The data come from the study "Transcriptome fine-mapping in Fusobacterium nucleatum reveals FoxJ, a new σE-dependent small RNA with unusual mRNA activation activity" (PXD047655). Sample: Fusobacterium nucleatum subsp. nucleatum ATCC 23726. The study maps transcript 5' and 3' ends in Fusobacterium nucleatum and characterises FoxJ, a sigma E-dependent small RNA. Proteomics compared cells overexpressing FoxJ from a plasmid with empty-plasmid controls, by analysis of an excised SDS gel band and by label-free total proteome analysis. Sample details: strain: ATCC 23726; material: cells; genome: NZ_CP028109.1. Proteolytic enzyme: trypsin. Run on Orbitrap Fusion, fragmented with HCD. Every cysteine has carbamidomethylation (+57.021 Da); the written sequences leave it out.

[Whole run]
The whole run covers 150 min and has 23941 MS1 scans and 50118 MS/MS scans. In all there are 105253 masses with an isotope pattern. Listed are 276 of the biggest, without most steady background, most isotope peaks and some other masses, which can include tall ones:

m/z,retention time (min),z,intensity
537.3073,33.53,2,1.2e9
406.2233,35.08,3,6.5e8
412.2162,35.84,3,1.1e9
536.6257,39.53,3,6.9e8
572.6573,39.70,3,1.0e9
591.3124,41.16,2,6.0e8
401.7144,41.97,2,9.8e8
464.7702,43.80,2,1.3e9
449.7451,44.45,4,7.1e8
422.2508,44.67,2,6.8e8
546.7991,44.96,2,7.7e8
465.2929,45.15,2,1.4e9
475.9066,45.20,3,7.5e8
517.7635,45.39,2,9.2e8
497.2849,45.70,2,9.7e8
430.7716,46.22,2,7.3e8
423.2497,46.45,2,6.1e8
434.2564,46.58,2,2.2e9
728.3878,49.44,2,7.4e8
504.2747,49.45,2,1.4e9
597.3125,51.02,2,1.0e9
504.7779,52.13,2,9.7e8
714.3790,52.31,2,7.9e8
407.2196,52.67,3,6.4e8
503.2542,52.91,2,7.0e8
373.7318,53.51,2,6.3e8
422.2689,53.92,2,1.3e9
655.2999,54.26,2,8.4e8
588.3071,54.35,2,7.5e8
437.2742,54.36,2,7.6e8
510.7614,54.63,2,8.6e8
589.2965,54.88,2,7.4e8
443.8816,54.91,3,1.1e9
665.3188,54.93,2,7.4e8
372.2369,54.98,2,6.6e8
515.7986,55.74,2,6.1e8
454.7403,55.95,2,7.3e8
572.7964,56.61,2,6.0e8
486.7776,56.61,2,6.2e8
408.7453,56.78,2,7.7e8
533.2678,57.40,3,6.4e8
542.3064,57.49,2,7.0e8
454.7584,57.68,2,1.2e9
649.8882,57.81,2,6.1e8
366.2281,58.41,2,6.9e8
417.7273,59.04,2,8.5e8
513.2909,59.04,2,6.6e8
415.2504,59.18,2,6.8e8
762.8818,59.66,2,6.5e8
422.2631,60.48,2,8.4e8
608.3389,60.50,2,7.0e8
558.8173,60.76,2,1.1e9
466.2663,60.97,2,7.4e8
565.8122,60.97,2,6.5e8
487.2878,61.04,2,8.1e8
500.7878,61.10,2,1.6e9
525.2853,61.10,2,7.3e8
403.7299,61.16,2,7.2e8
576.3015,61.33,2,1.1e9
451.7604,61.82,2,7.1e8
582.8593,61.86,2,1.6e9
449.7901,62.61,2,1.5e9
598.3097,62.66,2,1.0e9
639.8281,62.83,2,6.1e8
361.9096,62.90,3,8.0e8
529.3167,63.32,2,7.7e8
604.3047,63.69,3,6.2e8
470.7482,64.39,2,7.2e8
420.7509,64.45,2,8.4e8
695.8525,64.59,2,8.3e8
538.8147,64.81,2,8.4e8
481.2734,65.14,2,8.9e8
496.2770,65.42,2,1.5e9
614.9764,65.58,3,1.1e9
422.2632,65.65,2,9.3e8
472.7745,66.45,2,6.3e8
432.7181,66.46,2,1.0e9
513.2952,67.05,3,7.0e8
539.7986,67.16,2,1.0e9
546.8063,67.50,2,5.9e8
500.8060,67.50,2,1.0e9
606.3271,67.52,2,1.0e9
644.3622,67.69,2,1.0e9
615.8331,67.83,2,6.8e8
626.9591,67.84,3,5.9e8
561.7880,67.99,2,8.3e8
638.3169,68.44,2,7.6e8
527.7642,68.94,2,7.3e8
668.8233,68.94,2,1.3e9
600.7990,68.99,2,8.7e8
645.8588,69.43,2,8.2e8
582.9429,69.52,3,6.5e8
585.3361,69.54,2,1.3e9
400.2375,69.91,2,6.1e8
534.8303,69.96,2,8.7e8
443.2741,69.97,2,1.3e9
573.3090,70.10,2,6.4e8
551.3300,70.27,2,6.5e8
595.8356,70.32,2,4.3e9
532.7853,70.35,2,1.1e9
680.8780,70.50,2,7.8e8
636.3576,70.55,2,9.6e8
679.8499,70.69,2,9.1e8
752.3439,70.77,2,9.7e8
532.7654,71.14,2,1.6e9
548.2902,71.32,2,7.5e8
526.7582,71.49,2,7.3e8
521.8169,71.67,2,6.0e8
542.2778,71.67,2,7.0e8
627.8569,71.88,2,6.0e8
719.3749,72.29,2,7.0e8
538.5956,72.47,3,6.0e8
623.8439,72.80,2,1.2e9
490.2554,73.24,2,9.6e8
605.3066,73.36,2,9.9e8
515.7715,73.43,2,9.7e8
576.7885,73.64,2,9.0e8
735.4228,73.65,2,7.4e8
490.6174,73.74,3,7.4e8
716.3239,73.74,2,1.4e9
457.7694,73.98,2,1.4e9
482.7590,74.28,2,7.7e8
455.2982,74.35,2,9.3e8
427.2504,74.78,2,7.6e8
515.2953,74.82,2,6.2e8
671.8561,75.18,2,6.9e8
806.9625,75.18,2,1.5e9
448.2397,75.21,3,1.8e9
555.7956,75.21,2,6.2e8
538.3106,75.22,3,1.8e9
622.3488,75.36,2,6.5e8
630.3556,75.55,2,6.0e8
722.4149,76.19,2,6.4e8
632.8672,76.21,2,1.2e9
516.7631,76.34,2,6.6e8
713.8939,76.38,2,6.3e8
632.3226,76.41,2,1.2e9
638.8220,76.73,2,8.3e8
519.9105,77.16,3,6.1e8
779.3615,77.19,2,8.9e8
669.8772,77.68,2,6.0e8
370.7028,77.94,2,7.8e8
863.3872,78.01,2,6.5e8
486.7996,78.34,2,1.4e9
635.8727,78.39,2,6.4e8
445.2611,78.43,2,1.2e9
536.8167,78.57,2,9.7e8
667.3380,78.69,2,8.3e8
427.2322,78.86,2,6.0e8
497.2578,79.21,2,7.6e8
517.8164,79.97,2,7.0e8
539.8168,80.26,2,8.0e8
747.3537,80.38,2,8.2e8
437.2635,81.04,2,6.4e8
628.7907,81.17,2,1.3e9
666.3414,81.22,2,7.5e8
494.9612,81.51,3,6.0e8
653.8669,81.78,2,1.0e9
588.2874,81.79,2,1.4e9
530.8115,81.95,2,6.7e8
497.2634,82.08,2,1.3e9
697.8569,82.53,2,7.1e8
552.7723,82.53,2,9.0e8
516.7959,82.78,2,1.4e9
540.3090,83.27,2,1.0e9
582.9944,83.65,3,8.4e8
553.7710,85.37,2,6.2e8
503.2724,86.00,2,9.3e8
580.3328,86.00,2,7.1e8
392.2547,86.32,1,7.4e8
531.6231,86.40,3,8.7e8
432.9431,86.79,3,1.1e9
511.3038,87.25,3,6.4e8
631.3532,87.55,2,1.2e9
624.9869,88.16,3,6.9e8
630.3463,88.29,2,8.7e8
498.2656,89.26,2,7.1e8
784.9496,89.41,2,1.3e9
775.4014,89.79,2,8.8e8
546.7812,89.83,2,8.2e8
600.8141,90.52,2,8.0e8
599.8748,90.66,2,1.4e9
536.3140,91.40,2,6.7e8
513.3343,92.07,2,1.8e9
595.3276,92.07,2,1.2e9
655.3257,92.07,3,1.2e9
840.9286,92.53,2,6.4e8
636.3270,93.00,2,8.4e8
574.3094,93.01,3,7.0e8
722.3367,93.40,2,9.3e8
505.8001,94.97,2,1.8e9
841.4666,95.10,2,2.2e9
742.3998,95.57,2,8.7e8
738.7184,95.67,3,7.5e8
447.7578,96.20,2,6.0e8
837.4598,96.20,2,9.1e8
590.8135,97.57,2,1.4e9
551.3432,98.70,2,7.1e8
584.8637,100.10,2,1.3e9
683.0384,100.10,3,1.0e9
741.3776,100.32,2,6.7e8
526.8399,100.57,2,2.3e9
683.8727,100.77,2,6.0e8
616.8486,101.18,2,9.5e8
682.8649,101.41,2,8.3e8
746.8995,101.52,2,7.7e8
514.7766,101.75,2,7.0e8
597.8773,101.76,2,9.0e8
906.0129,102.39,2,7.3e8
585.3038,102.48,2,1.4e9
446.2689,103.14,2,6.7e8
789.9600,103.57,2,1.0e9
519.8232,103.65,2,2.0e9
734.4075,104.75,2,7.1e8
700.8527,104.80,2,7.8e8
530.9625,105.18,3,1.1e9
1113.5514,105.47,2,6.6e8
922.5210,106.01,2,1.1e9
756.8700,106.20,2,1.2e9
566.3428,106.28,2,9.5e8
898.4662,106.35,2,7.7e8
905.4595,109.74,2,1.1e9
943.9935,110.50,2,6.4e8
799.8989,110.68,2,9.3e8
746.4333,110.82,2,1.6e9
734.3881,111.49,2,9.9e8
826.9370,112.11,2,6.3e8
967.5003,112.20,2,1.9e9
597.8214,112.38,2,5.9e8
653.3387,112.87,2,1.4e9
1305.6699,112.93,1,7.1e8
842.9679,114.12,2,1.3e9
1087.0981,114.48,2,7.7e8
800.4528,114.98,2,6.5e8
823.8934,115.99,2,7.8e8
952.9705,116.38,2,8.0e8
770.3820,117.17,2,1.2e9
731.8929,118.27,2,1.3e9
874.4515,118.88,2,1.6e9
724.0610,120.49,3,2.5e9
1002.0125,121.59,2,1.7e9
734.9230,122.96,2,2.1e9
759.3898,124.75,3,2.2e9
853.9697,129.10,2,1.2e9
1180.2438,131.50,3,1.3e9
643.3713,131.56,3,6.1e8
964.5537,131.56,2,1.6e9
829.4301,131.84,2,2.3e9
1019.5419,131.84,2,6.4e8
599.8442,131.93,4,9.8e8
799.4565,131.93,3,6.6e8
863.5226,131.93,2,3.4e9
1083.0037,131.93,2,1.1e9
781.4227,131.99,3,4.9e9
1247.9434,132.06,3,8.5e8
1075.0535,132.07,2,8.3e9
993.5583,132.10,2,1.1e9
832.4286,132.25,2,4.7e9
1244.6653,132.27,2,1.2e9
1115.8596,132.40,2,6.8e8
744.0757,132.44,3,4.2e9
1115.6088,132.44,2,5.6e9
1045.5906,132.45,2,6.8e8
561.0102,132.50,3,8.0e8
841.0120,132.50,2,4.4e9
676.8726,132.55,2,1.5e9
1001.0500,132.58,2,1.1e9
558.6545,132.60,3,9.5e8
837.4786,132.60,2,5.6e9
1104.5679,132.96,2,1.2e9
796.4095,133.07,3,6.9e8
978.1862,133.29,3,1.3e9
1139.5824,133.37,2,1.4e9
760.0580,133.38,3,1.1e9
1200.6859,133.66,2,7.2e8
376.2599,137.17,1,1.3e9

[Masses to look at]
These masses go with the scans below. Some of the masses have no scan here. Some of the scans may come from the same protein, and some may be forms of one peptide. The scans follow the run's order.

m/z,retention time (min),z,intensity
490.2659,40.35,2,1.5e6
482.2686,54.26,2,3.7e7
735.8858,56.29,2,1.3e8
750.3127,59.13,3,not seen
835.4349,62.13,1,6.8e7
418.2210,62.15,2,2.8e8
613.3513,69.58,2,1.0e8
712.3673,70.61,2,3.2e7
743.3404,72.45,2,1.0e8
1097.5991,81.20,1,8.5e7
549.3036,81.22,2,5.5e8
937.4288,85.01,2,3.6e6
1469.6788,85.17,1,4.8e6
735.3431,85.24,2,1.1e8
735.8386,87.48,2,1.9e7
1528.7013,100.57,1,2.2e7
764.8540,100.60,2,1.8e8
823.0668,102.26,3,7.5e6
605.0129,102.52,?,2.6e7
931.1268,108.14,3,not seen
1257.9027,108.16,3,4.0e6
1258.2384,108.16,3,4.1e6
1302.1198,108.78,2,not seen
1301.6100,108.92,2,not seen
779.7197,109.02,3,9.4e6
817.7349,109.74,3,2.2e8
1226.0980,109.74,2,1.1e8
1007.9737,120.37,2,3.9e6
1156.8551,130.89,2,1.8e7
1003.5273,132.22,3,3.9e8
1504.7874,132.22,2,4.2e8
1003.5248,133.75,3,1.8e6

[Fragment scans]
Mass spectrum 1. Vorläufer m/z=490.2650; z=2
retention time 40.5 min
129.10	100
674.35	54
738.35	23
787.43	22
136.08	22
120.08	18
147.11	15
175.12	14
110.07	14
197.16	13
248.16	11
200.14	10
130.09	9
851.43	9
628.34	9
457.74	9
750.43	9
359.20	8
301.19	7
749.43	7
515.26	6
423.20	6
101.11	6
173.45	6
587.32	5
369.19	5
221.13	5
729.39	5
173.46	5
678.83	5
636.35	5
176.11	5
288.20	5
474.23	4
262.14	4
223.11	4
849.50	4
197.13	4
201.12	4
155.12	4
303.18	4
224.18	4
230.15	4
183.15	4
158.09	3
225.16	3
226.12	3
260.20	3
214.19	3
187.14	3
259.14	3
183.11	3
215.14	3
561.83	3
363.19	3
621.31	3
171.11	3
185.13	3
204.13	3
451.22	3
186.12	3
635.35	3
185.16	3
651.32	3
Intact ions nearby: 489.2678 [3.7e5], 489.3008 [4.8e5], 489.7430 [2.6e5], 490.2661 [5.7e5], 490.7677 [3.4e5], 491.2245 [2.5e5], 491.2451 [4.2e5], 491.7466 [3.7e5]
Shortlist:
* KISLDM[Oxidation]TR - 90%
Assigned peaks: 101.11 [a1], 158.09 [y1-NH3], 175.12 [y1], 214.19 [a2], 224.18 [b2-H2O], 225.16 [b2-NH3], 259.14 [y2-NH3], 359.20 [y3-CH4SO], 423.20 [y3], 474.23 [y4-CH4SO], 587.32 [y5-CH4SO], 651.32 [y5], 674.35 [y6-CH4SO], 738.35 [y6], 787.43 [y7-CH4SO], 851.43 [y7]

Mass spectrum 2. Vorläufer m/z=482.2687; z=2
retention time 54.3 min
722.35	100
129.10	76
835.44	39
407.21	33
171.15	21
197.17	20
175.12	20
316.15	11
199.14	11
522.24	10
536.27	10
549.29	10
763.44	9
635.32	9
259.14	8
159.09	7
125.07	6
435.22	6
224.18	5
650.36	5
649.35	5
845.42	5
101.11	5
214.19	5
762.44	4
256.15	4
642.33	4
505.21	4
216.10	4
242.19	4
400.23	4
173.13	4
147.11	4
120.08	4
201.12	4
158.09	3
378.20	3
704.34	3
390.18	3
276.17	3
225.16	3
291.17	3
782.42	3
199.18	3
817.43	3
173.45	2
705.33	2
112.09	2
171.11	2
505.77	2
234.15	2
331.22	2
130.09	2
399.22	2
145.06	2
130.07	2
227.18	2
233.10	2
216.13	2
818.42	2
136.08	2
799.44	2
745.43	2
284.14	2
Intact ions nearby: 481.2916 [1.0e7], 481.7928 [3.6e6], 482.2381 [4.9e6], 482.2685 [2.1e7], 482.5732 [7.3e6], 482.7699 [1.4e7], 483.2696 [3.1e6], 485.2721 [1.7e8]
Relative to scan 1, this peptide measures about 15.99 Da lighter. The peaks in common include scan 1's y1. Shifted by that mass: that scan's y3 to 407.21, y5 to 635.32, y6 to 722.35, y7 to 835.44.
Shortlist:
* KISLDMTR - 99%
Assigned peaks: 101.11 [a1], 112.09 [imm. R-NH3], 158.09 [y1-NH3], 173.13 [int. IS-CO], 175.12 [y1], 201.12 [int. IS], 214.19 [a2], 224.18 [b2-H2O], 225.16 [b2-NH3], 233.10 [int. MT], 242.19 [b2], 259.14 [y2-NH3], 276.17 [y2], 316.15 [int. SLD], 390.18 [y3-NH3], 407.21 [y3], 505.21 [y4-NH3], 522.24 [y4], 635.32 [y5], 704.34 [y6-H2O], 705.33 [y6-NH3], 722.35 [y6], 817.43 [y7-H2O], 818.42 [y7-NH3], 835.44 [y7]

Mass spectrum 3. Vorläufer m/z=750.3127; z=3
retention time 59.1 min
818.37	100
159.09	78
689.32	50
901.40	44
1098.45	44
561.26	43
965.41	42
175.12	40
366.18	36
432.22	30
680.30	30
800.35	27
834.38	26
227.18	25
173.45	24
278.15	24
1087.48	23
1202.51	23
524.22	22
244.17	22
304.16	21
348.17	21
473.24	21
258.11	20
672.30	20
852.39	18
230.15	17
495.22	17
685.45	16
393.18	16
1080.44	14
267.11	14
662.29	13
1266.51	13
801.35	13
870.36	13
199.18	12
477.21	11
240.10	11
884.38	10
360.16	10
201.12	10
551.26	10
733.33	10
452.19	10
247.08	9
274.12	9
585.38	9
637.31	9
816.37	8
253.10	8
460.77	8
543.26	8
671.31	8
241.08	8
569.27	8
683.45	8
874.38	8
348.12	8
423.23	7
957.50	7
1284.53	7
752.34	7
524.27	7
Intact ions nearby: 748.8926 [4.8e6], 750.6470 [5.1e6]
Shortlist:
* EVHEGQATMDWM[Oxidation]EQEQER - 99%
Assigned peaks: 159.09 [imm. W], 175.12 [y1], 201.12 [a2], 240.10 [int. EQ-H2O], 247.08 [int. MD], 258.11 [int. EQ], 267.11 [int. HE], 304.16 [y2], 348.12 [int. TMD], 348.17 [b3-H2O], 366.18 [b3], 432.22 [y3], 452.19 [int. HEGQ], 477.21 [b4-H2O], 495.22 [b4], 543.26 [y4-H2O], 561.26 [y4], 662.29 [b6-H2O], 671.31 [y5-H2O], 672.30 [y5-NH3], 680.30 [b6], 689.32 [y5], 733.33 [b7-H2O], 800.35 [y6-H2O], 801.35 [y6-NH3], 818.37 [y6], 834.38 [b8-H2O], 852.39 [b8], 901.40 [y7-CH4SO], 965.41 [y7], 1080.44 [b10-H2O], 1087.48 [y8-CH4SO], 1098.45 [b10], 1202.51 [y9-CH4SO], 1266.51 [y9], 1284.53 [b11]

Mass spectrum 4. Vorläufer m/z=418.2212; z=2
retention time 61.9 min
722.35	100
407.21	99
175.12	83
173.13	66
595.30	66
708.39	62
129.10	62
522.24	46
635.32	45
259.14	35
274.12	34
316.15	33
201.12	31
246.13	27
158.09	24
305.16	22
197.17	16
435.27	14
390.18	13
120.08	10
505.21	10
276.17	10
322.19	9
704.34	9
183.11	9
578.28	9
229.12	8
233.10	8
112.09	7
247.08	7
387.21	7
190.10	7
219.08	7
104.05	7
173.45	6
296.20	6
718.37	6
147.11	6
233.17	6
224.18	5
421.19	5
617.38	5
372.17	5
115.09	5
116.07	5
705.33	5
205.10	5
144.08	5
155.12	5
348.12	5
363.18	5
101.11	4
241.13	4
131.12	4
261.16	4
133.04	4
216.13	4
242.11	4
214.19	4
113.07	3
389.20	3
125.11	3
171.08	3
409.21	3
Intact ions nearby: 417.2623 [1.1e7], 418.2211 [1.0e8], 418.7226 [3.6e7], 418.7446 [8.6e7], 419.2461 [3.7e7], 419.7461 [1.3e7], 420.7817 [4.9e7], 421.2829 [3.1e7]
Against scan 2, this peptide measures about 128.10 Da lighter. The peaks in common include that scan's y1, y2, y3, y4, y5 and y6.
Shortlist:
* ISLDMTR - 99%
Assigned peaks: 104.05 [imm. M], 112.09 [imm. R-NH3], 158.09 [y1-NH3], 173.13 [a2], 175.12 [y1], 183.11 [b2-H2O], 201.12 [b2], 205.10 [int. MT-CO], 219.08 [int. DM-CO], 229.12 [int. LD], 233.10 [int. MT], 247.08 [int. DM], 259.14 [y2-NH3], 276.17 [y2], 296.20 [b3-H2O], 316.15 [int. SLD], 348.12 [int. DMT], 389.20 [y3-H2O], 390.18 [y3-NH3], 407.21 [y3], 505.21 [y4-NH3], 522.24 [y4], 635.32 [y5], 704.34 [y6-H2O], 705.33 [y6-NH3], 722.35 [y6]

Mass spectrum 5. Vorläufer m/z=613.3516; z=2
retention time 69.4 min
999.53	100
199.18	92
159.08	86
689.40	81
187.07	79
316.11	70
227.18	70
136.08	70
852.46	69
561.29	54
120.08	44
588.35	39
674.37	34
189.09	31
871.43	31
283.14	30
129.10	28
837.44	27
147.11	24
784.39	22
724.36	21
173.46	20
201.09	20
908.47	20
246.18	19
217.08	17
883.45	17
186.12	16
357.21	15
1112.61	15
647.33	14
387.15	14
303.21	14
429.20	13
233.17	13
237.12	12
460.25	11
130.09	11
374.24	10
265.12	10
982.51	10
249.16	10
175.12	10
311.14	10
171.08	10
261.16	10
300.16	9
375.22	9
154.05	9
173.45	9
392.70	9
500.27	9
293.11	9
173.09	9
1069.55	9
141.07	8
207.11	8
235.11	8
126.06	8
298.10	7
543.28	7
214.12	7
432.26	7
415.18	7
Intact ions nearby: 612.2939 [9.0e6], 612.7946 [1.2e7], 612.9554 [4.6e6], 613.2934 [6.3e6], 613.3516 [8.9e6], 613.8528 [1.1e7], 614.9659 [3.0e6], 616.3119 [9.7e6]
Shortlist:
* ILFYTGVERK - 99%
Assigned peaks: 120.08 [imm. F], 129.10 [y1-H2O], 130.09 [y1-NH3], 136.08 [imm. Y], 141.07 [int. TG-H2O], 147.11 [y1], 159.08 [int. TG], 199.18 [a2], 227.18 [b2], 233.17 [int. LF-CO], 237.12 [int. YT-CO], 261.16 [int. LF], 265.12 [int. YT], 283.14 [int. FY-CO], 303.21 [y2], 311.14 [int. FY], 374.24 [b3], 432.26 [y3], 500.27 [y8²⁺], 588.35 [y5], 689.40 [y6], 852.46 [y7], 982.51 [y8-NH3], 999.53 [y8], 1112.61 [y9]

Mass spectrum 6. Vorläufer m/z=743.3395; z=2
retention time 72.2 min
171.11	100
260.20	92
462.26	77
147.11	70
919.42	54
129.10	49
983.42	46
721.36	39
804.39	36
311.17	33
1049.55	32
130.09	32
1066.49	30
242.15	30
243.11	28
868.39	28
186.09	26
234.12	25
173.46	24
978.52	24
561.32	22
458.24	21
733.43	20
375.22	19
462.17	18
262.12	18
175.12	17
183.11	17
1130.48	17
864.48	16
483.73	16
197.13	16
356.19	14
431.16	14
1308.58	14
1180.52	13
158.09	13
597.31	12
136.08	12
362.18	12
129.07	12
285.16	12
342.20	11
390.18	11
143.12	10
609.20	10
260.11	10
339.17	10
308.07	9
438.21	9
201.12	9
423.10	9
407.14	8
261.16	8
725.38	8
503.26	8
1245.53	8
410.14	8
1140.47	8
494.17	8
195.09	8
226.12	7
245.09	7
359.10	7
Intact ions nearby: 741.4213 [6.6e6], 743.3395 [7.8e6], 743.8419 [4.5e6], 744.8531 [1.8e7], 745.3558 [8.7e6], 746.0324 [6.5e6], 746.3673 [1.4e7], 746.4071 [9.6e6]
Shortlist:
* IGANFDM[Oxidation]CVSDIK - 99%
Assigned peaks: 129.07 [int. GA], 129.10 [y1-H2O], 130.09 [y1-NH3], 143.12 [a2], 147.11 [y1], 158.09 [int. AN-CO], 171.11 [b2], 186.09 [int. AN], 234.12 [int. NF-CO], 242.15 [b3], 243.11 [int. GAN], 260.11 [int. CV], 260.20 [y2], 262.12 [int. NF], 308.07 [int. M[Oxidation]C], 339.17 [b4-NH3], 356.19 [b4], 375.22 [y3], 390.18 [int. GANF], 407.14 [int. M[Oxidation]CV], 410.14 [int. FDM[Oxidation]], 423.10 [int. DM[Oxidation]C], 462.17 [int. CVSD], 462.26 [y4], 494.17 [int. M[Oxidation]CVS], 503.26 [b5], 561.32 [y5], 721.36 [y6], 804.39 [y7-CH4SO], 868.39 [y7], 919.42 [y8-CH4SO], 983.42 [y8], 1066.49 [y9-CH4SO], 1130.48 [y9], 1308.58 [y12-CH4SO]

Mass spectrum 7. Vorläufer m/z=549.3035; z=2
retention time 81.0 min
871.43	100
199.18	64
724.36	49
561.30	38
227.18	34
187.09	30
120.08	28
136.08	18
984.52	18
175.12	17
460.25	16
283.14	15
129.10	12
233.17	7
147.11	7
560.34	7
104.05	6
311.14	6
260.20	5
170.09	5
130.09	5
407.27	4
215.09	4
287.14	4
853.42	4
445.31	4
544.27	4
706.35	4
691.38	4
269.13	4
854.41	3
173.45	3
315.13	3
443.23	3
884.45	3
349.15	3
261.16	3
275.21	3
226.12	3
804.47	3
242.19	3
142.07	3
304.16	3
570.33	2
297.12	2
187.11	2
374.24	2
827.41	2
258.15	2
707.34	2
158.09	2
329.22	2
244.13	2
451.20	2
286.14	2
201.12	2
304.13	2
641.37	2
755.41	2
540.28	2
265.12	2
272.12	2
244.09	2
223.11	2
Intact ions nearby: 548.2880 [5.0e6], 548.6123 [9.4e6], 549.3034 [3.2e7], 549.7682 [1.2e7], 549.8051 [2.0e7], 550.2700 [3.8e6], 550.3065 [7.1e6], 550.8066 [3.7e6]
Against scan 5, the neutral mass is about 128.10 Da lighter. Shared peaks include that scan's b2 and b3. Shifted by that mass: scan 5's y2 to 175.12 (y1 here), y3 to 304.16 (y2 here), y5 to 460.25 (y4 here), y6 to 561.30 (y5 here), y7 to 724.36 (y6 here).
Shortlist:
* ILFYTGVER - 99%
Assigned peaks: 120.08 [imm. F], 136.08 [imm. Y], 158.09 [y1-NH3], 175.12 [y1], 199.18 [a2], 227.18 [b2], 233.17 [int. LF-CO], 258.15 [int. TGV], 261.16 [int. LF], 265.12 [int. YT], 283.14 [int. FY-CO], 286.14 [int. GVE], 287.14 [y2-NH3], 304.16 [y2], 311.14 [int. FY], 374.24 [b3], 443.23 [y4-NH3], 460.25 [y4], 544.27 [y5-NH3], 561.30 [y5], 706.35 [y6-H2O], 707.34 [y6-NH3], 724.36 [y6], 853.42 [y7-H2O], 854.41 [y7-NH3], 871.43 [y7], 984.52 [y8]

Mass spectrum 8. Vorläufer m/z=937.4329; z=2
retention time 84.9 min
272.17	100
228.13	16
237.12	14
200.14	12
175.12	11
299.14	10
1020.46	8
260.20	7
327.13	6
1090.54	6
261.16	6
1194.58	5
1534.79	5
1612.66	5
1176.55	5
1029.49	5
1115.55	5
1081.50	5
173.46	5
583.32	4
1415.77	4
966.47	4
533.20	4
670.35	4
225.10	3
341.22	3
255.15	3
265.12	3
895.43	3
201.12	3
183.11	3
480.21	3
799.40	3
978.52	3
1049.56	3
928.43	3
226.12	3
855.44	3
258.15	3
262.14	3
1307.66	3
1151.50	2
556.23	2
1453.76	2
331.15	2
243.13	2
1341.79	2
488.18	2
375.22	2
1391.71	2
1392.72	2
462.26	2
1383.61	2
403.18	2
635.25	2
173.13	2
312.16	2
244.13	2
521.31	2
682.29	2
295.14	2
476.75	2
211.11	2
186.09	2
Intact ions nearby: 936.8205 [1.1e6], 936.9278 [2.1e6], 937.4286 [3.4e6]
Shortlist:
* TYGNNFFTEESPVDPR as its M+1 isotope - 90%
Assigned peaks: 175.12 [y1], 237.12 [a2], 255.15 [y2-NH3], 265.12 [b2], 272.17 [y2], 295.14 [int. FF], 312.16 [int. PVD], 533.20 [b5-NH3], 583.32 [y5], 670.35 [y6], 799.40 [y7], 928.43 [y8], 1029.49 [y9], 1176.55 [y10]

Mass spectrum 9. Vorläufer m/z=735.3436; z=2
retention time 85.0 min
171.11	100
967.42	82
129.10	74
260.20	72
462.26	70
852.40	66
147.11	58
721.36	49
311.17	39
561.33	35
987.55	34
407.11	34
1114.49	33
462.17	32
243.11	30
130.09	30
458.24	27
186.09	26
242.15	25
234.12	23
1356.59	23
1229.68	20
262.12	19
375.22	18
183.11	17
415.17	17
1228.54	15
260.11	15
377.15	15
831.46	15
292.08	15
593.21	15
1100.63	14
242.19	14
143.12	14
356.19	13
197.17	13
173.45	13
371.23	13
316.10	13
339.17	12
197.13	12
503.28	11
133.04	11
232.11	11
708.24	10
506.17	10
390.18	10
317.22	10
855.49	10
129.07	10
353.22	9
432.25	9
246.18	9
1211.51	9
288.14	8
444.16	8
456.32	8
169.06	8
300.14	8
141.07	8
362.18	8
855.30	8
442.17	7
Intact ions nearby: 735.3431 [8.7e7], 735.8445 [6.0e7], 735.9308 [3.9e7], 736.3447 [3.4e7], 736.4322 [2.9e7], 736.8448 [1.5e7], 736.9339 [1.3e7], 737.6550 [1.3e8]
Against scan 6, the neutral mass is about 15.99 Da lighter. Recurring here: scan 6's b3, b4, y1, y2, y3, y4, y5 and y6. Shifted by that mass: scan 6's y7 to 852.40, y8 to 967.42, y9 to 1114.49.
Shortlist:
* IGANFDMCVSDIK - 99%
Assigned peaks: 129.07 [int. GA], 129.10 [y1-H2O], 130.09 [y1-NH3], 133.04 [imm. C(cam)], 143.12 [a2], 147.11 [y1], 171.11 [b2], 186.09 [int. AN], 232.11 [int. CV-CO], 234.12 [int. NF-CO], 242.15 [b3], 242.19 [y2-H2O], 243.11 [int. GAN], 260.11 [int. CV], 260.20 [y2], 262.12 [int. NF], 292.08 [int. MC], 339.17 [b4-NH3], 356.19 [b4], 375.22 [y3], 377.15 [int. NFD], 390.18 [int. GANF], 407.11 [int. DMC], 462.17 [int. CVSD], 462.26 [y4], 506.17 [int. DMCV], 561.33 [y5], 721.36 [y6], 852.40 [y7], 967.42 [y8], 1114.49 [y9], 1211.51 [y10-NH3], 1228.54 [y10], 1356.59 [y12]

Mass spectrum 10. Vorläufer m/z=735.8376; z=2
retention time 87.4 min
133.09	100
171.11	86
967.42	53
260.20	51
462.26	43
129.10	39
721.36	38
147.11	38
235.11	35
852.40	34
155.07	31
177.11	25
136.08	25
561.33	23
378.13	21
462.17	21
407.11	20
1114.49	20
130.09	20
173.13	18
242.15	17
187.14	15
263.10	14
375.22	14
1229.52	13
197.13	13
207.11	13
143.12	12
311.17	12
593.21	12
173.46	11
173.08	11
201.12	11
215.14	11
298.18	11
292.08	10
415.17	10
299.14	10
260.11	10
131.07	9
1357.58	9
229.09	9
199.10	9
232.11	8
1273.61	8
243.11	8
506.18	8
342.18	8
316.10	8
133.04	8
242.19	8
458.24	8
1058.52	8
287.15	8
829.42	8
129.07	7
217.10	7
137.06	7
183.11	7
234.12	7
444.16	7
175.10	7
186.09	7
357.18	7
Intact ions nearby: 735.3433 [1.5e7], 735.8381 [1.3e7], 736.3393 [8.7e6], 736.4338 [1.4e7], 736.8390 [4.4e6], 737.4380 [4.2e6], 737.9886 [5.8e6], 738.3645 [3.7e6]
Compared with scan 9, this peptide measures about 0.99 Da heavier. Shared peaks include scan 9's y2, y3, y4, y5, y6, y7, y8 and y9. Shifted by that mass: scan 9's b4 to 357.18, y10 to 1229.52, y12 to 1357.58.
Shortlist:
* IGAN[Deamidated]FDMCVSDIK - 99%
Assigned peaks: 129.07 [int. GA], 129.10 [y1-H2O], 130.09 [y1-NH3], 133.04 [imm. C(cam)], 143.12 [a2], 147.11 [y1], 171.11 [b2], 232.11 [int. CV-CO], 235.11 [int. N[Deamidated]F-CO], 242.15 [b3], 242.19 [y2-H2O], 260.11 [int. CV], 260.20 [y2], 263.10 [int. N[Deamidated]F], 292.08 [int. MC], 357.18 [b4], 375.22 [y3], 378.13 [int. N[Deamidated]FD], 407.11 [int. DMC], 462.17 [int. CVSD], 462.26 [y4], 506.18 [int. DMCV], 561.33 [y5], 721.36 [y6], 852.40 [y7], 967.42 [y8], 1114.49 [y9], 1229.52 [y10], 1357.58 [y12]

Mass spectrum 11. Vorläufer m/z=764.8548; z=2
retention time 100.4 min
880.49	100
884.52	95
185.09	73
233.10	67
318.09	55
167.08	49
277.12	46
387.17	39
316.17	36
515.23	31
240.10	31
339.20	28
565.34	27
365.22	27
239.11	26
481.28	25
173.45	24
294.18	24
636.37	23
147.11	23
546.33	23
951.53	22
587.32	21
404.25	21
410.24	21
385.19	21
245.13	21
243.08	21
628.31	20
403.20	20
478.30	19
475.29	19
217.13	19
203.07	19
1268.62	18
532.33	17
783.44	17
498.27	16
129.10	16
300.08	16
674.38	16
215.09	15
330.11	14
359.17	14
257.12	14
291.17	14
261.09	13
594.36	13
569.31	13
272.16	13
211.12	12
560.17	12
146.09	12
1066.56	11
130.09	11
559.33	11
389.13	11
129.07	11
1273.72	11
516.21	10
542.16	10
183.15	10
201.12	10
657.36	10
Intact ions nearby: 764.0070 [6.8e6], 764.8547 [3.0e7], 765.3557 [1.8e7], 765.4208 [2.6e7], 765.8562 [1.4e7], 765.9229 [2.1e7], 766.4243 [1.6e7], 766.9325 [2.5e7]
Shortlist:
* EMSDDAPFASLAFK - 99%
Assigned peaks: 129.10 [y1-H2O], 130.09 [y1-NH3], 147.11 [y1], 233.10 [a2], 243.08 [b2-H2O], 261.09 [b2], 272.16 [int. ASL], 294.18 [y2], 300.08 [int. SDD-H2O], 316.17 [int. APF], 318.09 [int. SDD], 330.11 [b3-H2O], 365.22 [y3], 389.13 [int. SDDA], 403.20 [int. PFAS], 478.30 [y4], 560.17 [b5-H2O], 565.34 [y5], 587.32 [int. PFASLA], 636.37 [y6], 783.44 [y7], 880.49 [y8], 951.53 [y9], 1066.56 [y10], 1268.62 [y12]
Probably mixed in: QQFEIPIQAALGSK, charge 2, m/z 765.42; its peaks: 257.12 [b2], 291.17 [y3], 404.25 [y4], 475.29 [y5], 546.33 [y6], 674.38 [y7], 884.52 [y9], 1273.72 [y12]

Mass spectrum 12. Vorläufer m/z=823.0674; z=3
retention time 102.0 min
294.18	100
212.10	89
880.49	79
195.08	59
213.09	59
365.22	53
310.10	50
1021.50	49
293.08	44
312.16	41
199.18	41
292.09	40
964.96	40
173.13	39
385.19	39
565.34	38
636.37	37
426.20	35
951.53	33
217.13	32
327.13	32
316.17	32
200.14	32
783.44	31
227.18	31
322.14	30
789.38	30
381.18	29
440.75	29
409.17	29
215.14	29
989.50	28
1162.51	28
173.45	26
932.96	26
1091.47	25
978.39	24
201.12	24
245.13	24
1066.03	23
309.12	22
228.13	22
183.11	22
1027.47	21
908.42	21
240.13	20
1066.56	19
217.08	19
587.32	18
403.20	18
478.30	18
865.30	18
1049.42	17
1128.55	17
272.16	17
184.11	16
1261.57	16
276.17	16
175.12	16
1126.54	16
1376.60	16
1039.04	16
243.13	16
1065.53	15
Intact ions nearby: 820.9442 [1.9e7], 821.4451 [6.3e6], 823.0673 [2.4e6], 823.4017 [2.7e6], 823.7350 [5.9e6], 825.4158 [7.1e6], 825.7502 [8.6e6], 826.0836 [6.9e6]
Against scan 11, this peptide measures about 938.49 Da heavier. The peaks in common include that scan's y3, y4, y5, y6, y7, y8, y9 and y10.
Shortlist:
* NPDVLIDREM[Oxidation]SDDAPFASLAFK - 99%
Assigned peaks: 173.13 [int. SL-CO], 183.11 [y3²⁺], 184.11 [a2], 195.08 [b2-NH3], 199.18 [int. LI-CO], 201.12 [int. SL], 212.10 [b2], 213.09 [int. PD], 217.13 [int. PF-CO], 227.18 [int. LI], 245.13 [int. PF], 272.16 [int. ASL], 276.17 [y2-H2O], 294.18 [y2], 309.12 [b3-H2O], 310.10 [b3-NH3], 312.16 [int. PDV], 316.17 [int. APF], 327.13 [b3], 365.22 [y3], 403.20 [int. PFAS], 409.17 [b4-NH3], 426.20 [b4], 440.75 [y8²⁺], 478.30 [y4], 565.34 [y5], 587.32 [int. PFASLA], 636.37 [y6], 783.44 [y7], 880.49 [y8], 908.42 [y16²⁺], 932.96 [y17-CH4SO²⁺], 951.53 [y9], 964.96 [y17²⁺], 989.50 [y18-CH4SO²⁺], 1021.50 [y18²⁺], 1066.56 [y10], 1128.55 [y20²⁺]

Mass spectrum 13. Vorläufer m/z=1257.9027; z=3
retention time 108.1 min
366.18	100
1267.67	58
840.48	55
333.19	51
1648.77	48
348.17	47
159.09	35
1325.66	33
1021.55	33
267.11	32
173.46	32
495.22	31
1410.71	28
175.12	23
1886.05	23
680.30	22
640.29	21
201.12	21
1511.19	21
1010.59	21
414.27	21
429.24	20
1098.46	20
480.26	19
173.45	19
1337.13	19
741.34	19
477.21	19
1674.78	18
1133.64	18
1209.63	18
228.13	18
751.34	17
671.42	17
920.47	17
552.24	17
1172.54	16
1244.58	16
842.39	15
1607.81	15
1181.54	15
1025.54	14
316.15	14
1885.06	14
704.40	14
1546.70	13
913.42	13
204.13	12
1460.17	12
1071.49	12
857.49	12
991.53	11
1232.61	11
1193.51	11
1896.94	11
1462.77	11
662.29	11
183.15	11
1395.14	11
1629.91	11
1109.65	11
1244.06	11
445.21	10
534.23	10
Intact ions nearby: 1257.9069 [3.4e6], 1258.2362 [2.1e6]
Shortlist:
* EVHEGQATMDWMEQ[Deamidated]EQERGITITSAATTCFWK - 40%
* EVHEGQATMDWMEQEQ[Deamidated]ERGITITSAATTCFWK - 40%
* EVHEGQATMDWMEQEQERGITITSAATTCFWK as its M+1 isotope - 5%
The extra dalton could be deamidation or an isotope peak.
Assigned peaks (top candidate): 159.09 [imm. W], 201.12 [a2], 267.11 [int. HE], 333.19 [y2], 348.17 [b3-H2O], 366.18 [b3], 477.21 [b4-H2O], 480.26 [y3], 495.22 [b4], 534.23 [b5-H2O], 552.24 [b5], 640.29 [y4], 662.29 [b6-H2O], 680.30 [b6], 741.34 [y5], 751.34 [b7], 842.39 [y6], 913.42 [y7], 1071.49 [y9], 1098.46 [b10], 1172.54 [y10], 1193.51 [b20²⁺], 1244.58 [y21²⁺], 1395.14 [y23²⁺], 1511.19 [y25²⁺], 1546.70 [y26²⁺]

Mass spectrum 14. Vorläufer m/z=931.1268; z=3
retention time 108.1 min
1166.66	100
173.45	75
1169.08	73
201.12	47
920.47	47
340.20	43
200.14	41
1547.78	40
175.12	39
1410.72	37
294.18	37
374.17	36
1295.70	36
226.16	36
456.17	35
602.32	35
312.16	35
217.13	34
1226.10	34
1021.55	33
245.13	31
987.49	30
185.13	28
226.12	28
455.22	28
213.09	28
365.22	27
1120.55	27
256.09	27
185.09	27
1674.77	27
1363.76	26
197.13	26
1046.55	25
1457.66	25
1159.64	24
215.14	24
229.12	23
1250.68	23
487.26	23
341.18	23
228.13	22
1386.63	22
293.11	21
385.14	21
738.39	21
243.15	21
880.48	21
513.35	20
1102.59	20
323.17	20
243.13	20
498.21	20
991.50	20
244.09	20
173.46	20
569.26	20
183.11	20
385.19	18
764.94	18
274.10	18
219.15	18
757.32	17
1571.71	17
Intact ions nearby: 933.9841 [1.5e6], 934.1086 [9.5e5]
Compared with scan 12, the neutral mass is about 324.18 Da heavier. The peaks in common include that scan's y2, y3 and y3²⁺.
Shortlist:
* DPKNPDVLIDREMSDDAPFASLAFK - 85%
* other - 15%
Assigned peaks: 183.11 [y3²⁺], 185.09 [a2], 213.09 [b2], 294.18 [y2], 323.17 [b3-H2O], 341.18 [b3], 365.22 [y3], 455.22 [b4], 1120.55 [y20²⁺], 1169.08 [y21²⁺], 1226.10 [y22²⁺]

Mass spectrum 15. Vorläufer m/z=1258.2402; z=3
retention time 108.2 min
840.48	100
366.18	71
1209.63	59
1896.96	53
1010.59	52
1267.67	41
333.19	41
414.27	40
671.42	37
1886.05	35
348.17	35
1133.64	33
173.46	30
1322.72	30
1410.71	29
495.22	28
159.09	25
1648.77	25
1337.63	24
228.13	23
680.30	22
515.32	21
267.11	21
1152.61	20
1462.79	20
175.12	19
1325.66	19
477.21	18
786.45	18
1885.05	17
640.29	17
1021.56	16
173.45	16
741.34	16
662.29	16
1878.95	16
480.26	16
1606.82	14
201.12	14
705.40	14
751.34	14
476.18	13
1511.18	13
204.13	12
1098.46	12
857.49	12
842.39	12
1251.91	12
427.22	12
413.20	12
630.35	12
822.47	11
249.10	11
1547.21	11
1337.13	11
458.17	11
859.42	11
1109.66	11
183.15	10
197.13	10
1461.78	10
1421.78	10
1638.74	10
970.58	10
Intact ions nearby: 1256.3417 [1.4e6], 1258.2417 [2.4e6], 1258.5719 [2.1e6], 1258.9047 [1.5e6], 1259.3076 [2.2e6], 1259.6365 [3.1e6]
Shortlist:
* EVHEGQATMDWMEQEQERGITITSAATTCFWK as its M+2 isotope - 85%
* other - 15%
Assigned peaks: 159.09 [imm. W], 201.12 [a2], 333.19 [y2], 348.17 [b3-H2O], 366.18 [b3], 477.21 [b4-H2O], 480.26 [y3], 495.22 [b4], 640.29 [y4], 662.29 [b6-H2O], 680.30 [b6], 741.34 [y5], 751.34 [b7], 842.39 [y6], 1098.46 [b10], 1337.13 [y22²⁺], 1337.63 [y22²⁺ isotope], 1638.74 [y28²⁺]

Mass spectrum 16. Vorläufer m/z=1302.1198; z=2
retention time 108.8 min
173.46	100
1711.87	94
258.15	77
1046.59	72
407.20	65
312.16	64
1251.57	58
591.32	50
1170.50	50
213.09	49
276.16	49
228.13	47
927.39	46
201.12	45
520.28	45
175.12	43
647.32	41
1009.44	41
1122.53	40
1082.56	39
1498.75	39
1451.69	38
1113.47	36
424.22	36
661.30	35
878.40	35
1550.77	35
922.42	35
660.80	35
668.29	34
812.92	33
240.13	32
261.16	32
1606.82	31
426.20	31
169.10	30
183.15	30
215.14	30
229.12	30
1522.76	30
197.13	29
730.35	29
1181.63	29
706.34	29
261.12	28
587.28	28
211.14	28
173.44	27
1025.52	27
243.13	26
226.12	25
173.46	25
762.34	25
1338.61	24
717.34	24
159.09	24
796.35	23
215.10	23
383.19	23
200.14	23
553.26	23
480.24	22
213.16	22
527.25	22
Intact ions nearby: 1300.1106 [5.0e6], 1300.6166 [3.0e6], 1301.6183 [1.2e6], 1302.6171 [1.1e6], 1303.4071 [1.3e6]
Shortlist:
* AEETRQYMLESIVETDDALMEK as its M+2 isotope - 90%
Assigned peaks: 258.15 [y2-H2O], 276.16 [y2], 407.20 [y3], 520.28 [y4], 587.28 [b5], 591.32 [y5], 660.80 [b11-H2O²⁺], 661.30 [b11-H2O²⁺ isotope], 706.34 [y6], 717.34 [b12-H2O²⁺], 878.40 [b7], 922.42 [y8], 1009.44 [b8], 1122.53 [b9], 1251.57 [b10], 1338.61 [b11], 1451.69 [b12], 1522.76 [a13], 1550.77 [b13]

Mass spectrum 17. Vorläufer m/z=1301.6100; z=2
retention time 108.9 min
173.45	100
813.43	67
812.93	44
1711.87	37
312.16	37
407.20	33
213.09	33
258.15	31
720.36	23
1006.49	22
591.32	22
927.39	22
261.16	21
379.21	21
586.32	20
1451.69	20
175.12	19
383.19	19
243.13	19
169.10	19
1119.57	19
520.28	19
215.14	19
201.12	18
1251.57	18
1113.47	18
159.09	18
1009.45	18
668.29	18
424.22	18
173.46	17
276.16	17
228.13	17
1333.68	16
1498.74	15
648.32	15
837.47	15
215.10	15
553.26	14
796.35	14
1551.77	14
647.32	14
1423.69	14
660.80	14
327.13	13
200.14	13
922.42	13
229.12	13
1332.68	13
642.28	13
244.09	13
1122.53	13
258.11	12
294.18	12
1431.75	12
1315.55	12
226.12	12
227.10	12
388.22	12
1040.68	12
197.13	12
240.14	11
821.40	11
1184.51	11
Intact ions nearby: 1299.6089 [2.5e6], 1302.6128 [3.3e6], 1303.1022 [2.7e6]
Shortlist:
* AEETRQYMLESIVETDDALMEK as its M+1 isotope - 90%
Assigned peaks: 258.15 [y2-H2O], 276.16 [y2], 407.20 [y3], 520.28 [y4], 591.32 [y5], 660.80 [b11-H2O²⁺], 922.42 [y8], 1009.45 [b8], 1122.53 [b9], 1251.57 [b10], 1423.69 [a12], 1451.69 [b12]

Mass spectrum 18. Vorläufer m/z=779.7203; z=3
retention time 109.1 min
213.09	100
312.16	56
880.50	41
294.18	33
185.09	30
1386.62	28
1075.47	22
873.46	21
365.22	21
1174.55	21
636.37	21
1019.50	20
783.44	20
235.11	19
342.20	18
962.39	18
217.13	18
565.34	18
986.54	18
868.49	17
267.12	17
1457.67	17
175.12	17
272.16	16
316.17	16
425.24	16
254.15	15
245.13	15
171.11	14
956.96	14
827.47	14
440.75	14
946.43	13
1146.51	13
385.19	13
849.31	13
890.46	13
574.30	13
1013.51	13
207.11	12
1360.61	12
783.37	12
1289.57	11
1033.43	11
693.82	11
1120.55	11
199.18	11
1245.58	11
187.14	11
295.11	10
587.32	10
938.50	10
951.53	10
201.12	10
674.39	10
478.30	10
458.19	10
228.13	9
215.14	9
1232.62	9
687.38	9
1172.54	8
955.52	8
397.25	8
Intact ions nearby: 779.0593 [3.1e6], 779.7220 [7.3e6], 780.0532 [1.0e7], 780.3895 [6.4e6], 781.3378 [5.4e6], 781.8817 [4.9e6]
Against scan 14, the neutral mass is about 454.22 Da lighter. Recurring here: that scan's y2, y3 and y20²⁺.
Shortlist:
* PDVLIDREMSDDAPFASLAFK - 99%
Assigned peaks: 185.09 [a2], 201.12 [int. SL], 213.09 [b2], 217.13 [int. PF-CO], 245.13 [int. PF], 254.15 [int. ASL-H2O], 272.16 [int. ASL], 294.18 [y2], 312.16 [b3], 316.17 [int. APF], 342.20 [int. LID], 365.22 [y3], 397.25 [a4], 425.24 [b4], 440.75 [y8²⁺], 478.30 [y4], 565.34 [y5], 587.32 [int. PFASLA], 636.37 [y6], 693.82 [b12²⁺], 783.44 [y7], 880.50 [y8], 938.50 [b8], 951.53 [y9], 956.96 [y17²⁺], 1013.51 [y18²⁺], 1120.55 [y20²⁺], 1386.62 [b12], 1457.67 [b13]

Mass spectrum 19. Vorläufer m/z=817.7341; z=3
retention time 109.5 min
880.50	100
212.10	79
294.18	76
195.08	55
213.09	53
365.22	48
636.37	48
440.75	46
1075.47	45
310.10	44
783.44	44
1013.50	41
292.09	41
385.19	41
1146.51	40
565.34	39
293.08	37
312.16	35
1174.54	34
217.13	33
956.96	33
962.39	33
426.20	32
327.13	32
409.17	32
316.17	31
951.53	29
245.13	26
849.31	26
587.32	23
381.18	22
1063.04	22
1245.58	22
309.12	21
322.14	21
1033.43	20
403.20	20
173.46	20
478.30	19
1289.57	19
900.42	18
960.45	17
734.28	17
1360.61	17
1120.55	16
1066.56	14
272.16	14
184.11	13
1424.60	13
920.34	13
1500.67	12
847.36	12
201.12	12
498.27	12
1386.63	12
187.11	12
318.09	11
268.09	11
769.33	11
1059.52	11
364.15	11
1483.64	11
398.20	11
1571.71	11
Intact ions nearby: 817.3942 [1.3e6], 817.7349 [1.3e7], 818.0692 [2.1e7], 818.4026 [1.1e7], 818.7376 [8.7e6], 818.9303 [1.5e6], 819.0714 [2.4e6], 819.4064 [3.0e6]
Compared with scan 12, this peptide measures about 16.00 Da lighter. Shared peaks include scan 12's y4, y5, y6, y7, y8, y8²⁺, y9 and y10. Shifted by that mass, divided by the ion's charge: scan 12's y16²⁺ to 900.42, y17²⁺ to 956.96, y18²⁺ to 1013.50, y20²⁺ to 1120.55.
Shortlist:
* NPDVLIDREMSDDAPFASLAFK - 99%
Assigned peaks: 184.11 [a2], 195.08 [b2-NH3], 201.12 [int. SL], 212.10 [b2], 213.09 [int. PD], 217.13 [int. PF-CO], 245.13 [int. PF], 272.16 [int. ASL], 294.18 [y2], 309.12 [b3-H2O], 310.10 [b3-NH3], 312.16 [int. PDV], 316.17 [int. APF], 318.09 [int. SDD], 327.13 [b3], 365.22 [y3], 398.20 [a4], 403.20 [int. PFAS], 409.17 [b4-NH3], 426.20 [b4], 440.75 [y8²⁺], 478.30 [y4], 565.34 [y5], 587.32 [int. PFASLA], 636.37 [y6], 783.44 [y7], 880.50 [y8], 900.42 [y16²⁺], 951.53 [y9], 956.96 [y17²⁺], 1013.50 [y18²⁺], 1063.04 [y19²⁺], 1066.56 [y10], 1120.55 [y20²⁺], 1483.64 [b13-NH3], 1500.67 [b13], 1571.71 [b14]

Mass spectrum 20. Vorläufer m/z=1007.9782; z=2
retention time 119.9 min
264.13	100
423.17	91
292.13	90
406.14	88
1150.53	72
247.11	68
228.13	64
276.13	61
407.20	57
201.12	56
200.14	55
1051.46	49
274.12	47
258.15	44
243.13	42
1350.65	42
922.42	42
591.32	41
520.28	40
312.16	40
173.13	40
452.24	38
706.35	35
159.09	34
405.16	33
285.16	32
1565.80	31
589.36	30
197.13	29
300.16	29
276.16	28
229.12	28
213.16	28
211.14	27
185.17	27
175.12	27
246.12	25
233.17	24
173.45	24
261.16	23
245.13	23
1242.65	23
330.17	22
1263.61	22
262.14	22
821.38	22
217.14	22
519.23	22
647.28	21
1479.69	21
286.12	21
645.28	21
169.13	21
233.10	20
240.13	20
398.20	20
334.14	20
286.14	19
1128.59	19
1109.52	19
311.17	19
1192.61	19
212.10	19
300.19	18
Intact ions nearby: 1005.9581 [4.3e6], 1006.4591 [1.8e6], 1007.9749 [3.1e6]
Shortlist:
* QYMLESIVETDDALMEK - 90%
Assigned peaks: 173.13 [int. SI-CO], 185.17 [int. IV-CO], 201.12 [int. SI], 213.16 [int. IV], 217.14 [int. ML-CO], 229.12 [int. VE], 243.13 [int. LE], 245.13 [int. ML], 258.15 [y2-H2O], 264.13 [a2], 274.12 [b2-H2O], 276.16 [y2], 292.13 [b2], 300.16 [int. DAL], 300.19 [int. SIV], 312.16 [int. LES-H2O], 330.17 [int. LES], 405.16 [b3-H2O], 406.14 [b3-NH3], 407.20 [y3], 423.17 [b3], 519.23 [b4-NH3], 520.28 [y4], 591.32 [y5], 647.28 [b5-H2O], 706.35 [y6], 821.38 [y7], 922.42 [y8], 1051.46 [y9], 1150.53 [y10], 1263.61 [y11], 1350.65 [y12], 1479.69 [y13]

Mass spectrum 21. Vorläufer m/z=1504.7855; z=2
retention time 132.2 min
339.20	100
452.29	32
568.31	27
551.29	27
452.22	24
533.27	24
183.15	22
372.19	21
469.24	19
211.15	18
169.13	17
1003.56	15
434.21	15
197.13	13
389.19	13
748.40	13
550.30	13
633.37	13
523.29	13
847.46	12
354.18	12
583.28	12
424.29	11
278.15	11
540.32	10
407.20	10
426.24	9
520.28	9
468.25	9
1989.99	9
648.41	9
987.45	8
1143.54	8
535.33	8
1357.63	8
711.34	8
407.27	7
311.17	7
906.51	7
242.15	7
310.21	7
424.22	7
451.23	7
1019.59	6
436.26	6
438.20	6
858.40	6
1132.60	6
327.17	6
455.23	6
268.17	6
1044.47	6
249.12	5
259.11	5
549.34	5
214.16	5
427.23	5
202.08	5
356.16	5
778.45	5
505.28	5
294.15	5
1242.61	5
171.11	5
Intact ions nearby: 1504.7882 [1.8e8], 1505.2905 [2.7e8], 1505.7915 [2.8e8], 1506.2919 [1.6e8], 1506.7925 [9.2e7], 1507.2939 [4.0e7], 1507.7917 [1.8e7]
Shortlist:
* LGSNPVPIQIPIGAEDQFEGVVDLIEMK - 99%
Assigned peaks: 171.11 [b2], 242.15 [int. IGA], 259.11 [int. GSN], 268.17 [int. PIG], 278.15 [y2], 310.21 [int. VPI], 311.17 [int. NPV], 339.20 [int. PIQ], 354.18 [b4-H2O], 356.16 [int. GSNP], 372.19 [b4], 389.19 [y3-H2O], 407.20 [y3], 407.27 [int. PVPI], 451.23 [b5-H2O], 452.22 [b5-NH3], 452.29 [int. PIQI], 468.25 [int. PIGAE], 469.24 [b5], 520.28 [y4], 535.33 [int. PVPIQ], 540.32 [a6], 549.34 [int. PIQIP], 550.30 [b6-H2O], 551.29 [b6-NH3], 568.31 [b6], 583.28 [int. PIGAED], 633.37 [y5], 648.41 [int. PVPIQI], 748.40 [y6], 778.45 [b8], 847.46 [y7], 906.51 [b9], 1003.56 [y9], 1019.59 [b10], 1132.60 [y10], 1989.99 [y18]

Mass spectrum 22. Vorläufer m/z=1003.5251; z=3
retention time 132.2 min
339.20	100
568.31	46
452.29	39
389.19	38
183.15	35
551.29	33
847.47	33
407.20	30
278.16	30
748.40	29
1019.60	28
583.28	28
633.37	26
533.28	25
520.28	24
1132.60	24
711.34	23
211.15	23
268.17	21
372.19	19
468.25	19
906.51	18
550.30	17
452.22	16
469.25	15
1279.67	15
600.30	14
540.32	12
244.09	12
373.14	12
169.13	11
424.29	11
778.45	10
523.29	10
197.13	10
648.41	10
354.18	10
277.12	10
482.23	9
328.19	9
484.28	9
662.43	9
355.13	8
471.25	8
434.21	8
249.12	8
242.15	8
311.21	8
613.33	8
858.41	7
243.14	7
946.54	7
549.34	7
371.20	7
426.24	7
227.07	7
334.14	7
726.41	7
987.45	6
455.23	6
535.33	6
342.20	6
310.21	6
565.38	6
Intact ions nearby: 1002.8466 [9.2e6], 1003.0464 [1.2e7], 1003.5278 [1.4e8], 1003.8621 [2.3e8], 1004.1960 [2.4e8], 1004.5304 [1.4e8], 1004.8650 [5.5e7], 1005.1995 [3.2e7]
The same neutral mass as scan 21, in a different charge state and at about the same time. Recurring here: that scan's b10, y2, y3, y4, y5, y6, y7 and y10.
Shortlist:
* LGSNPVPIQIPIGAEDQFEGVVDLIEMK - 99%
Assigned peaks: 169.13 [int. PV-CO], 183.15 [int. PI-CO], 197.13 [int. PV], 211.15 [int. PI], 242.15 [int. IQ], 243.14 [int. IE], 244.09 [int. DQ], 249.12 [int. FE-CO], 268.17 [int. PIG], 277.12 [int. FE], 278.16 [y2], 310.21 [int. VPI], 328.19 [int. VDL], 334.14 [int. FEG], 339.20 [int. PIQ], 342.20 [int. DLI], 354.18 [b4-H2O], 355.13 [int. EDQ-H2O], 371.20 [int. IGAE], 372.19 [b4], 373.14 [int. EDQ], 389.19 [y3-H2O], 407.20 [y3], 452.22 [b5-NH3], 452.29 [int. PIQI], 468.25 [int. PIGAE], 469.25 [b5], 471.25 [int. DLIE], 520.28 [y4], 535.33 [int. PVPIQ], 540.32 [a6], 549.34 [int. PIQIP], 550.30 [b6-H2O], 551.29 [b6-NH3], 568.31 [b6], 583.28 [int. PIGAED], 633.37 [y5], 648.41 [int. PVPIQI], 662.43 [int. PIQIPI], 748.40 [y6], 778.45 [b8], 847.47 [y7], 906.51 [b9], 946.54 [y8], 1019.60 [b10], 1132.60 [y10], 1279.67 [y11]

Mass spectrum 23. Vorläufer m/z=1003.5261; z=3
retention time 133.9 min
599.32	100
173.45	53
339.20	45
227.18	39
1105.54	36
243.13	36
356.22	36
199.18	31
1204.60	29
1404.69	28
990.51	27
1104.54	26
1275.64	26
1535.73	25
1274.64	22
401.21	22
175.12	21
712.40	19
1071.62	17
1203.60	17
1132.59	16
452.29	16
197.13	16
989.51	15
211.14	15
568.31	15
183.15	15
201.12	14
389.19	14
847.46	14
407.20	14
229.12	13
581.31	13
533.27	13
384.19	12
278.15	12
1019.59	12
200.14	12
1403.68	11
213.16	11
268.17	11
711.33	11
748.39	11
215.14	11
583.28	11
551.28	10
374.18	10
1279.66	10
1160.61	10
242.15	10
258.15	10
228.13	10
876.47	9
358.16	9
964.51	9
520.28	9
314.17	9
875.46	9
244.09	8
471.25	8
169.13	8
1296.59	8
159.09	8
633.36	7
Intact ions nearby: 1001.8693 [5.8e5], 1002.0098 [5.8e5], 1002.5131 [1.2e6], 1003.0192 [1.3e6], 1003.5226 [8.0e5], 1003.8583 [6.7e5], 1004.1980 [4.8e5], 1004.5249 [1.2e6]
The same neutral mass as scan 21, in a different charge state, but 2 min later. Shared peaks include that scan's b10, y2, y3, y4, y5, y6, y7 and y10.
Shortlist:
* LGSNPVPIQIPIGAEDQFEGVVDLIEMK - 90%
Assigned peaks: 258.15 [b3], 278.15 [y2], 389.19 [y3-H2O], 407.20 [y3], 520.28 [y4], 551.28 [b6-NH3], 568.31 [b6], 633.36 [y5], 748.39 [y6], 847.46 [y7], 1019.59 [b10], 1132.59 [y10], 1279.66 [y11]
Probably mixed in: ILELMEAVDNYIPTPER, charge 2, m/z 1002.01; its peaks: 175.12 [y1], 227.18 [b2], 356.22 [b3], 401.21 [y3], 599.32 [y5], 712.40 [y6], 875.46 [y7], 989.51 [y8], 1104.54 [y9], 1203.60 [y10], 1274.64 [y11], 1403.68 [y12]

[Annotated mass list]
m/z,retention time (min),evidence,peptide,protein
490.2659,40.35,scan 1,KISLDM[Oxidation]TR,fusA
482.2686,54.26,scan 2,KISLDMTR,fusA
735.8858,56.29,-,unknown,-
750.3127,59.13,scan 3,EVHEGQATMDWM[Oxidation]EQEQER,fusA
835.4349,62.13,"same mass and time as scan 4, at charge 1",ISLDMTR,fusA
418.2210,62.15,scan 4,ISLDMTR,fusA
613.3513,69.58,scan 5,ILFYTGVERK,fusA
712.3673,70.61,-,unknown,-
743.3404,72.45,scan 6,IGANFDM[Oxidation]CVSDIK,fusA
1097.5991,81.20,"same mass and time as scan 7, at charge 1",ILFYTGVER,fusA
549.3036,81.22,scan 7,ILFYTGVER,fusA
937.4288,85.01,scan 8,TYGNNFFTEESPVDPR as its M+1 isotope,rfbB
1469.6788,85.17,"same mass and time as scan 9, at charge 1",IGANFDMCVSDIK,fusA
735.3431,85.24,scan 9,IGANFDMCVSDIK,fusA
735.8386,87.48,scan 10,IGAN[Deamidated]FDMCVSDIK,fusA
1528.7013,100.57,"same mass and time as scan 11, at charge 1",EMSDDAPFASLAFK,a variant or close relative of fusA
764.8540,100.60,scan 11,EMSDDAPFASLAFK,a variant or close relative of fusA
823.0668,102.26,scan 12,NPDVLIDREM[Oxidation]SDDAPFASLAFK,a variant or close relative of fusA
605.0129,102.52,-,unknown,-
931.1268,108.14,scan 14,DPKNPDVLIDREMSDDAPFASLAFK,a variant or close relative of fusA
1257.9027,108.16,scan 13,EVHEGQATMDWMEQ[Deamidated]EQERGITITSAATTCFWK (uncertain),fusA
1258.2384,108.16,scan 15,EVHEGQATMDWMEQEQERGITITSAATTCFWK as its M+2 isotope,fusA
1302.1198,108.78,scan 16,AEETRQYMLESIVETDDALMEK as its M+2 isotope,fusA
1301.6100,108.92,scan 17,AEETRQYMLESIVETDDALMEK as its M+1 isotope,fusA
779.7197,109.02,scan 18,PDVLIDREMSDDAPFASLAFK,a variant or close relative of fusA
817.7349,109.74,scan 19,NPDVLIDREMSDDAPFASLAFK,a variant or close relative of fusA
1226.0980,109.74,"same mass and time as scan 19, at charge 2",NPDVLIDREMSDDAPFASLAFK,a variant or close relative of fusA
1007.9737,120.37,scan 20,QYMLESIVETDDALMEK,fusA
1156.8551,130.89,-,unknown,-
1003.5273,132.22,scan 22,LGSNPVPIQIPIGAEDQFEGVVDLIEMK,fusA
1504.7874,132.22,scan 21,LGSNPVPIQIPIGAEDQFEGVVDLIEMK,fusA
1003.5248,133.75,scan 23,LGSNPVPIQIPIGAEDQFEGVVDLIEMK,fusA

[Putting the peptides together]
- Scans 1, 2, 3, 4, 5, 6, 7, 9, 10, 11, 12, 13, 14, 15, 16, 17, 18, 19, 20, 21, 22 and 23: 14 peptides of Elongation factor G (fusA, Q8R602) or of its close relatives.